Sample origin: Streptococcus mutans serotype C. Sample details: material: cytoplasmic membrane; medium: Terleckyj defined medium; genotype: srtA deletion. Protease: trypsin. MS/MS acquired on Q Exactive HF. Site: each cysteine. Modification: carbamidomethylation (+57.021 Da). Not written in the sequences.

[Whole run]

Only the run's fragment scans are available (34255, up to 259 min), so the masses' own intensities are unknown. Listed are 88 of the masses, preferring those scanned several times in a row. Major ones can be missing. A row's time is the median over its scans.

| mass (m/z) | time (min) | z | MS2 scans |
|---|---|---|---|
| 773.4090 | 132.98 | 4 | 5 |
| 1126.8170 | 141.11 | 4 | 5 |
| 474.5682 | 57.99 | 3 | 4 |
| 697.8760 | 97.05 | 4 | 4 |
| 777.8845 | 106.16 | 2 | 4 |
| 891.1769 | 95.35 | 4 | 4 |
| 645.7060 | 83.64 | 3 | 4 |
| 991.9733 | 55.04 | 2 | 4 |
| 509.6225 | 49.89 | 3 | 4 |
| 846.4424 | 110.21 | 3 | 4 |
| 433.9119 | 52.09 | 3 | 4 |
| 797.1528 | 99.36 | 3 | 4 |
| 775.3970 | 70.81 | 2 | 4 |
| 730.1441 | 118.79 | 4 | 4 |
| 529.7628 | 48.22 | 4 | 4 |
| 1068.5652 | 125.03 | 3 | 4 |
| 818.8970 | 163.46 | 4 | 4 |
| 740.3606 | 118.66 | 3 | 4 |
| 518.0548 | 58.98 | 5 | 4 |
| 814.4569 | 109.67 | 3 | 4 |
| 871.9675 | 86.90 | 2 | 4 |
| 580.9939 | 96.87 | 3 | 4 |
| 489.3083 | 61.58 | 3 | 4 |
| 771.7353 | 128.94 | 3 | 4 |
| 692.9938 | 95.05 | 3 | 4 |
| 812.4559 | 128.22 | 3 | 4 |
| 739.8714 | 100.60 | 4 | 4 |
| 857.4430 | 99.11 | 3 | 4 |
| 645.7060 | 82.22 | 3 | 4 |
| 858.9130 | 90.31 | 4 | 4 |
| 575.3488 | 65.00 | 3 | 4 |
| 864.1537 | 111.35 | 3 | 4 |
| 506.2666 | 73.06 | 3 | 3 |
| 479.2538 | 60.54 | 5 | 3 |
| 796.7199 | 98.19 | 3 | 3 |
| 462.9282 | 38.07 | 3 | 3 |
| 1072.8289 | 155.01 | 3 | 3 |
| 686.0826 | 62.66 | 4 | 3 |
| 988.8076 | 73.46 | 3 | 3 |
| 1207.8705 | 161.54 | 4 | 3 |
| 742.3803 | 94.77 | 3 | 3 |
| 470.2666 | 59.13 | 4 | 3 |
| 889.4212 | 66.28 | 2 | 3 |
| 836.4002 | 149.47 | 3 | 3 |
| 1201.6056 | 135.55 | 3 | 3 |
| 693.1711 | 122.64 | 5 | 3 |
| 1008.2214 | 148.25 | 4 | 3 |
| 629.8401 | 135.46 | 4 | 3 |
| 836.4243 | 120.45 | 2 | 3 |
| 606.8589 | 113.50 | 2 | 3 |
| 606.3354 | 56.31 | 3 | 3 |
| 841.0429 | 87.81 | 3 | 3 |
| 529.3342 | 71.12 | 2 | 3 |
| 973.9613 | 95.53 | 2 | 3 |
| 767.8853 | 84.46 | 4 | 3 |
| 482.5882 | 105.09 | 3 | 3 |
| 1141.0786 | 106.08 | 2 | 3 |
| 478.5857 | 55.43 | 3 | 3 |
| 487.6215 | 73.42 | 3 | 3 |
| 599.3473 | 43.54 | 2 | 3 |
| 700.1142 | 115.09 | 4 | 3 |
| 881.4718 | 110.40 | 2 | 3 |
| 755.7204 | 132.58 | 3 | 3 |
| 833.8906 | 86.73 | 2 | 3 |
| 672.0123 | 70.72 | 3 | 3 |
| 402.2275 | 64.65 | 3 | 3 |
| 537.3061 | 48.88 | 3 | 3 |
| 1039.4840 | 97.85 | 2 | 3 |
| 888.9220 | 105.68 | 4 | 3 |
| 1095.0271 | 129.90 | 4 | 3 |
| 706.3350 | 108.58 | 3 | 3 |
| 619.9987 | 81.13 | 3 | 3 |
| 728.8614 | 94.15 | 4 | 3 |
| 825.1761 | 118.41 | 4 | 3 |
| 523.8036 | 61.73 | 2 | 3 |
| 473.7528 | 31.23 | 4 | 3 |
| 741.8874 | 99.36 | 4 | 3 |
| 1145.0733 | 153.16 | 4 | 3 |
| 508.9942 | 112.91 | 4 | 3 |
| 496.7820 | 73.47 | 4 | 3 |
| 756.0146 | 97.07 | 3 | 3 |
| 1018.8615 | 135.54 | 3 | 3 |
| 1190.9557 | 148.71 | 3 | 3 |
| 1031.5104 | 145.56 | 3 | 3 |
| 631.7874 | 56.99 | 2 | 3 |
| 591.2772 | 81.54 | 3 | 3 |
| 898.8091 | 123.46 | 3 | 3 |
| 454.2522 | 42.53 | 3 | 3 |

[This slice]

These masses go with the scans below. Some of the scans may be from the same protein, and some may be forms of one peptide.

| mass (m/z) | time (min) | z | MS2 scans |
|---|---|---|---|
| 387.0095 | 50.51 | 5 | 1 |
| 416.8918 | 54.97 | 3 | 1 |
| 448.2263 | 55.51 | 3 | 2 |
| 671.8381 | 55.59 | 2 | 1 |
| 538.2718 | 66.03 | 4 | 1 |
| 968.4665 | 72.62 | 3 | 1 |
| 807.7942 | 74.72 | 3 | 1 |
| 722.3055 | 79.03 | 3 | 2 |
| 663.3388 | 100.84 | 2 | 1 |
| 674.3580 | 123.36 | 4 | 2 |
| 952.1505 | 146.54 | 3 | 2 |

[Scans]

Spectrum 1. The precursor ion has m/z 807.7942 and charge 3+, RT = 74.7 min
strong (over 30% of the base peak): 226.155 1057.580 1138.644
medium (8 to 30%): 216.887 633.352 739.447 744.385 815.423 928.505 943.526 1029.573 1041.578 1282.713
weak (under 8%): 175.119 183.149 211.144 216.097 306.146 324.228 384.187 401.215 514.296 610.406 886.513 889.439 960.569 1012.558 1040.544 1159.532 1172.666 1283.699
Peak identities: none
Proposed peptide: unidentified

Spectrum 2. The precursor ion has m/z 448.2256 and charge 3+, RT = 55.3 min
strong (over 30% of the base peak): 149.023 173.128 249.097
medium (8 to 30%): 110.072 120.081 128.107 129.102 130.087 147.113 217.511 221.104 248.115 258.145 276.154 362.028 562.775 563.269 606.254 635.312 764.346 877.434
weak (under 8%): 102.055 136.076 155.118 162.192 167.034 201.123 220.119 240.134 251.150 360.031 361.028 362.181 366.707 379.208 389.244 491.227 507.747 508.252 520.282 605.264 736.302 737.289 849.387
Peak identities:
- immonium E, 102.055
- immonium H, 110.072
- y1-H2O, 129.102
- y1-NH3, 130.087
- y1, 147.113
- a2, 173.128
- b2, 201.123
- internal HL, 251.150
- y2-H2O, 258.145
- y2, 276.154
- internal IQH, 379.208
- y3, 389.244
- y8++, 507.747
- internal QHLE, 508.252
- y4, 520.282
- y9-H2O++, 562.775
- y9-NH3++, 563.269
- y5, 635.312
- y6, 764.346
- y7, 877.434
Proposed peptide: SIQHLEDMLEK
Match probability: 0.99
Runners-up: none
Source protein: Glutamate--tRNA ligase (gltX, Q8DVX9)

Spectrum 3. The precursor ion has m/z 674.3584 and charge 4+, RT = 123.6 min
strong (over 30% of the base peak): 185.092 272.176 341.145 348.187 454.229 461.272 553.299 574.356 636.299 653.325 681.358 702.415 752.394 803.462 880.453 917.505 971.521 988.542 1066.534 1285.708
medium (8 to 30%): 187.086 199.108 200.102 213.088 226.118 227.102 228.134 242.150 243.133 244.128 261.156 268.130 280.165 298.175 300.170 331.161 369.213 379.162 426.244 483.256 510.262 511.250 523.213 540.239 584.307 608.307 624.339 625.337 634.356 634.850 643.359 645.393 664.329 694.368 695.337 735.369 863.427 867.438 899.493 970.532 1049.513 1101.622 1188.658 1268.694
Peak identities:
- internal PS, 185.092
- internal TP, 199.108
- b3, 200.102
- internal GAP, 226.118
- internal PE, 227.102
- internal NI, 228.134
- internal GAL, 242.150
- internal IE, 243.133
- y2-NH3, 244.128
- y2, 261.156
- internal WI-CO, 272.176
- internal PSI-H2O, 280.165
- internal PSI, 298.175
- internal WI, 300.170
- y3-NH3, 331.161
- internal PEN, 341.145
- y3, 348.187
- internal PSIA, 369.213
- internal PENI, 454.229
- y4, 461.272
- internal PSIAN, 483.256
- b6-NH3, 523.213
- b6, 540.239
- internal PENIV, 553.299
- y5, 574.356
- internal PSIANT, 584.307
- y13-H2O++, 634.356
- y13-NH3++, 634.850
- b7-NH3, 636.299
- y13++, 643.359
- y6, 645.393
- b7, 653.325
- internal PENIVQ, 681.358
- y7, 702.415
- b8-NH3, 735.369
- b8, 752.394
- y8, 803.462
- b9-NH3, 863.427
- b9, 880.453
- y9-H2O, 899.493
- y9, 917.505
- y10-H2O, 970.532
- y10-NH3, 971.521
- y10, 988.542
- b10-NH3, 1049.513
- b10, 1066.534
- y11, 1101.622
- y12, 1188.658
- y13-NH3, 1268.694
- y13, 1285.708
Proposed peptide: AGAPENIVQWIETPSIANTGALISNK
Match probability: 0.99
Runners-up: none
Source protein: a variant or close relative of Aldehyde-alcohol dehydrogenase (adhE, A0AAX1K2M4)

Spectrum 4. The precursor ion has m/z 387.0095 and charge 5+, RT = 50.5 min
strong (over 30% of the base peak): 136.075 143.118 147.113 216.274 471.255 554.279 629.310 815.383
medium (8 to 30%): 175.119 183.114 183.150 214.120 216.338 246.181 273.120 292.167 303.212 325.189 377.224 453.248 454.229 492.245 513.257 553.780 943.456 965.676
Peak identities:
- immonium Y, 136.075
- y1, 147.113
- internal VN, 214.120
- y2, 246.181
- internal YK, 292.167
- y3, 377.224
- internal KVNE, 471.255
- y4, 492.245
- y8++, 553.780
- y8++ isotope, 554.279
- y5, 629.310
- y6, 815.383
Proposed peptide: LKVNEAGIYKWHDMVK
Match probability: 0.90
Runners-up: none
Source protein: Glutamate--tRNA ligase (gltX, Q8DVX9)

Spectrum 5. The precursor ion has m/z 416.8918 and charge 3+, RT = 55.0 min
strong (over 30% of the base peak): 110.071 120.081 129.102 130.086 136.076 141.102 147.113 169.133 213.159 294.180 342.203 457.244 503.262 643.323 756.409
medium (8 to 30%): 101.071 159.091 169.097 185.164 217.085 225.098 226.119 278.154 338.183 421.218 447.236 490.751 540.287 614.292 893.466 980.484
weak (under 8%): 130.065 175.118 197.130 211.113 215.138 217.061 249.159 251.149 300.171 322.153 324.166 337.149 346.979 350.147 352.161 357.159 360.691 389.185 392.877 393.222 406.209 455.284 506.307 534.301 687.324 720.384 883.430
Peak identities:
- immonium Q, 101.071
- y1-H2O, 129.102
- y1-NH3, 130.086
- immonium Y, 136.076
- y1, 147.113
- a2, 185.164
- b2, 213.159
- y2, 278.154
- b3, 342.203
- internal PQM, 357.159
- y3-NH3, 389.185
- y3, 406.209
- b4, 455.284
- y4, 503.262
- y5-NH3, 614.292
Proposed peptide: LVELYQPQMK
Match probability: 0.99
Runners-up: none
Source protein: Glutamate--tRNA ligase (gltX, Q8DVX9)
Another precursor seems to contribute: APVSHIWYFK, charge 3, m/z 416.56; its peaks: b2 169.097, y2 294.180, y3 457.244, y4 643.323, y5 756.409, y6 893.466

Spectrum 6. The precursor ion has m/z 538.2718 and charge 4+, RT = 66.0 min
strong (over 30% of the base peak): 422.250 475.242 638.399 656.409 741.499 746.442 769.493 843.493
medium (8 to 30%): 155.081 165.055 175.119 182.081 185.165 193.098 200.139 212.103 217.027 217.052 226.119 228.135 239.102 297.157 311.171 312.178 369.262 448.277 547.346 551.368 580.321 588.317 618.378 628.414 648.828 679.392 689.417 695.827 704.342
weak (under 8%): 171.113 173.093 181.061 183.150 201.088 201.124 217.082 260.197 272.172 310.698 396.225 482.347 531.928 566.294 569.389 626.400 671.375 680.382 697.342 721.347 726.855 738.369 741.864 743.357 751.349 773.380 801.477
Peak identities: none
Proposed peptide: unidentified
Several fragments fit a peptide of similar m/z: RVLLSSLPGAAVTSIK, charge 3, m/z 538.00; its peaks: y2 260.197, b3 369.262, y4 448.277, b4 482.347, y5 547.346, y6 618.378, b6 656.409, y7 689.417, y8 746.442, b7 769.493, y9 843.493

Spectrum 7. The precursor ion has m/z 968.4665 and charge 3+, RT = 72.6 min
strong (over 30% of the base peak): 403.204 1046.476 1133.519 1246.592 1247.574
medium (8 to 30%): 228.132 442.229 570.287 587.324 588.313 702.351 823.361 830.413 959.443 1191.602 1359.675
Peak identities:
- internal NL, 228.132
- y3, 403.204
- b4, 442.229
- b5, 570.287
- y5, 587.324
- y6, 702.351
- y7, 830.413
- y8, 959.443
- y9, 1046.476
- y10, 1133.519
- y11, 1246.592
- y12, 1359.675
Proposed peptide: VDNLQVQADGSNSSQIISSEQDAINNR with an M+1 precursor
Match probability: 0.85
Runners-up: none of these - 0.15
Source protein: YSIRK-type signal peptide-containing protein (IGS65_004230, A0AAX1K4H8)

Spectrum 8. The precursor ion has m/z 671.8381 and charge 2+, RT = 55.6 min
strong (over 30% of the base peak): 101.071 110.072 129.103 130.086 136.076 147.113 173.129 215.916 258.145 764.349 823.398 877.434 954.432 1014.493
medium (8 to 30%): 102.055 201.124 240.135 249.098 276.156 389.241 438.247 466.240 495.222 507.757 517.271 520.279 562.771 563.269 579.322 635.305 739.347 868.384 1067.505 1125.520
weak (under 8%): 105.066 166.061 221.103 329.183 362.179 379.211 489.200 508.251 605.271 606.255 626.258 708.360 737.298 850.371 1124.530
Same neutral mass as scan 2, at another charge and at about the same time. The peaks in common include scan 2's y1, y2, y3, y4, y5, y6, y7 and y8++.
Peak identities:
- immonium Q, 101.071
- immonium E, 102.055
- immonium H, 110.072
- y1-H2O, 129.103
- y1-NH3, 130.086
- y1, 147.113
- a2, 173.129
- b2, 201.124
- y2-H2O, 258.145
- y2, 276.156
- b3, 329.183
- internal IQH, 379.211
- y3, 389.241
- a4, 438.247
- b4, 466.240
- internal LEDM, 489.200
- internal HLED, 495.222
- y8++, 507.757
- internal QHLE, 508.251
- y4, 520.279
- y9-H2O++, 562.771
- y9-NH3++, 563.269
- b5, 579.322
- y5, 635.305
- b6, 708.360
- y6, 764.349
- b7, 823.398
- y7, 877.434
- b8, 954.432
- y8, 1014.493
- b9, 1067.505
- y9-H2O, 1124.530
- y9-NH3, 1125.520
Proposed peptide: SIQHLEDMLEK
Match probability: 0.99
Runners-up: none
Source protein: Glutamate--tRNA ligase (gltX, Q8DVX9)

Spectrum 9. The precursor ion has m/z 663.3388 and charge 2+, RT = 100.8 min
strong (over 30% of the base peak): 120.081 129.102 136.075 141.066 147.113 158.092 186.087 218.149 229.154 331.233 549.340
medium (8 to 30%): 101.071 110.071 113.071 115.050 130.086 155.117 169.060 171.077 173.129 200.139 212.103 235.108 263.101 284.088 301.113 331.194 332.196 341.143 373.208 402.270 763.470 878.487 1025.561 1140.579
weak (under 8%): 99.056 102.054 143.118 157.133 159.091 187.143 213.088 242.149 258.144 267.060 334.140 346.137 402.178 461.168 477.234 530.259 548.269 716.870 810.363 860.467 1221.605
Peak identities:
- immonium F, 120.081
- y1-H2O, 129.102
- y1-NH3, 130.086
- y1, 147.113
- a2, 158.092
- b2-NH3, 169.060
- b2, 186.087
- y2-H2O, 200.139
- y2, 218.149
- internal DF-CO, 235.108
- internal DF, 263.101
- b3-NH3, 284.088
- b3, 301.113
- y3, 331.233
- internal IFA, 332.196
- internal ADF, 334.140
- y4, 402.270
- internal FDTI, 477.234
- y5, 549.340
- y7, 763.470
- y8, 878.487
- y9, 1025.561
- y10, 1140.579
Proposed peptide: NADFDTIFALAK
Match probability: 0.99
Runners-up: none
Source protein: Glutamate--tRNA ligase (gltX, Q8DVX9)

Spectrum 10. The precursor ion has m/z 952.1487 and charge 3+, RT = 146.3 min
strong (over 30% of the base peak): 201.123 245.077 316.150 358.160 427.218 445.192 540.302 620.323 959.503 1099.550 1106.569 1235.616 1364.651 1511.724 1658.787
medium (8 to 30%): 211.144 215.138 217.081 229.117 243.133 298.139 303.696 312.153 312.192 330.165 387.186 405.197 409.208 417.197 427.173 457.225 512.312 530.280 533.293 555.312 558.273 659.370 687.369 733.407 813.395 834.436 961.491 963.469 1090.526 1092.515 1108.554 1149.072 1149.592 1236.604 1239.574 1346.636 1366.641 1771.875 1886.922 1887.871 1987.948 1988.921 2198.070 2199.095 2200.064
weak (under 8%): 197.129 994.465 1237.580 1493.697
Peak identities:
- internal VP, 197.129
- b2, 201.123
- internal PL, 211.144
- internal LT, 215.138
- internal TD, 217.081
- internal ID, 229.117
- internal EI, 243.133
- internal DE, 245.077
- b3-H2O, 298.139
- internal LTD-H2O, 312.153
- internal PLT, 312.192
- b3, 316.150
- internal LTD, 330.165
- internal IDE, 358.160
- y3-H2O, 387.186
- y3, 405.197
- a4, 417.197
- internal PLTD, 427.218
- b4, 445.192
- internal DEIV, 457.225
- a5, 530.280
- y4, 533.293
- internal PLTDL, 540.302
- internal PELSK, 555.312
- b5, 558.273
- y5, 620.323
- internal PLTDLF, 687.369
- y6, 733.407
- y8, 959.503
- y18++, 1099.550
- y9, 1106.569
- y19++, 1149.072
- y10, 1235.616
- y11-H2O, 1346.636
- y11, 1364.651
- y12-H2O, 1493.697
- y12, 1511.724
- y13, 1658.787
- y14, 1771.875
- y16, 1987.948
- y18, 2198.070
Proposed peptide: SIDEIVPLTDLFFEEFPELSKEEK
Match probability: 0.99
Runners-up: none
Source protein: a variant or close relative of Glutamate--tRNA ligase (gltX, Q8DVX9)

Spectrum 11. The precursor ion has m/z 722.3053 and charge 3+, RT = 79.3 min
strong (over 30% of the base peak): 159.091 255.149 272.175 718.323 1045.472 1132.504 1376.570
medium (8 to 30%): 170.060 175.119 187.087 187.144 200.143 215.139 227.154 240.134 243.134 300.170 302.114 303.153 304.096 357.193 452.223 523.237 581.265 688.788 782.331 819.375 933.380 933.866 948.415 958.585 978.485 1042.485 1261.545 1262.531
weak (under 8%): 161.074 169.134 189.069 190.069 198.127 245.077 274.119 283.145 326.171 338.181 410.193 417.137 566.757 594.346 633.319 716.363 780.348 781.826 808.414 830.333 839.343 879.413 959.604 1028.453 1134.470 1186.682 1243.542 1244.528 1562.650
Peak identities:
- immonium W, 159.091
- internal GM-CO, 161.074
- y1, 175.119
- internal GM, 189.069
- internal DE, 245.077
- a2, 272.175
- internal DW-CO, 274.119
- b2, 300.170
- internal DW, 302.114
- internal GMD, 304.096
- y2, 338.181
- b3, 357.193
- y6++, 410.193
- internal DWD, 417.137
- y3, 452.223
- y8++, 523.237
- y9++, 566.757
- y4, 581.265
- y11++, 688.788
- y5, 718.323
- y12++, 781.826
- y12++ isotope, 782.331
- y6, 819.375
- y13-H2O++, 830.333
- y13++, 839.343
- y15++, 933.380
- y7, 948.415
- y8-NH3, 1028.453
- y8, 1045.472
- y9, 1132.504
- y10-H2O, 1243.542
- y10-NH3, 1244.528
- y10, 1261.545
- y11, 1376.570
- y12, 1562.650
Proposed peptide: WLGMDWDESPETHENYR
Match probability: 0.99
Runners-up: none
Source protein: Glutamate--tRNA ligase (gltX, Q8DVX9)

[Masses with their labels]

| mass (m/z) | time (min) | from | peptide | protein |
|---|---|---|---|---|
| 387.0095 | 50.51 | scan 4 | LKVNEAGIYKWHDMVK | gltX |
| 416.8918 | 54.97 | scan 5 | LVELYQPQMK | gltX |
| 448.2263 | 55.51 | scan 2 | SIQHLEDMLEK | gltX |
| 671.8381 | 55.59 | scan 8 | SIQHLEDMLEK | gltX |
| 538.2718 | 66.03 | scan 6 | unknown | - |
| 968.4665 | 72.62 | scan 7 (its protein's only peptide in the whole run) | VDNLQVQADGSNSSQIISSEQDAINNR with an M+1 precursor | YSIRK-type signal peptide-containing protein (A0AAX1K4H8) (rests on one peptide) |
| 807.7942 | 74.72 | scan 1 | unknown | - |
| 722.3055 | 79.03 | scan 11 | WLGMDWDESPETHENYR | gltX |
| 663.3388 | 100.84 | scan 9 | NADFDTIFALAK | gltX |
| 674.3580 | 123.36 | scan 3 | AGAPENIVQWIETPSIANTGALISNK | a variant or close relative of adhE |
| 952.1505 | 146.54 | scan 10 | SIDEIVPLTDLFFEEFPELSKEEK | a variant or close relative of gltX |

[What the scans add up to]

- Scans 2, 4, 5, 8, 9, 10 and 11: 6 peptides of Glutamate--tRNA ligase (gltX, Q8DVX9) or of its close relatives.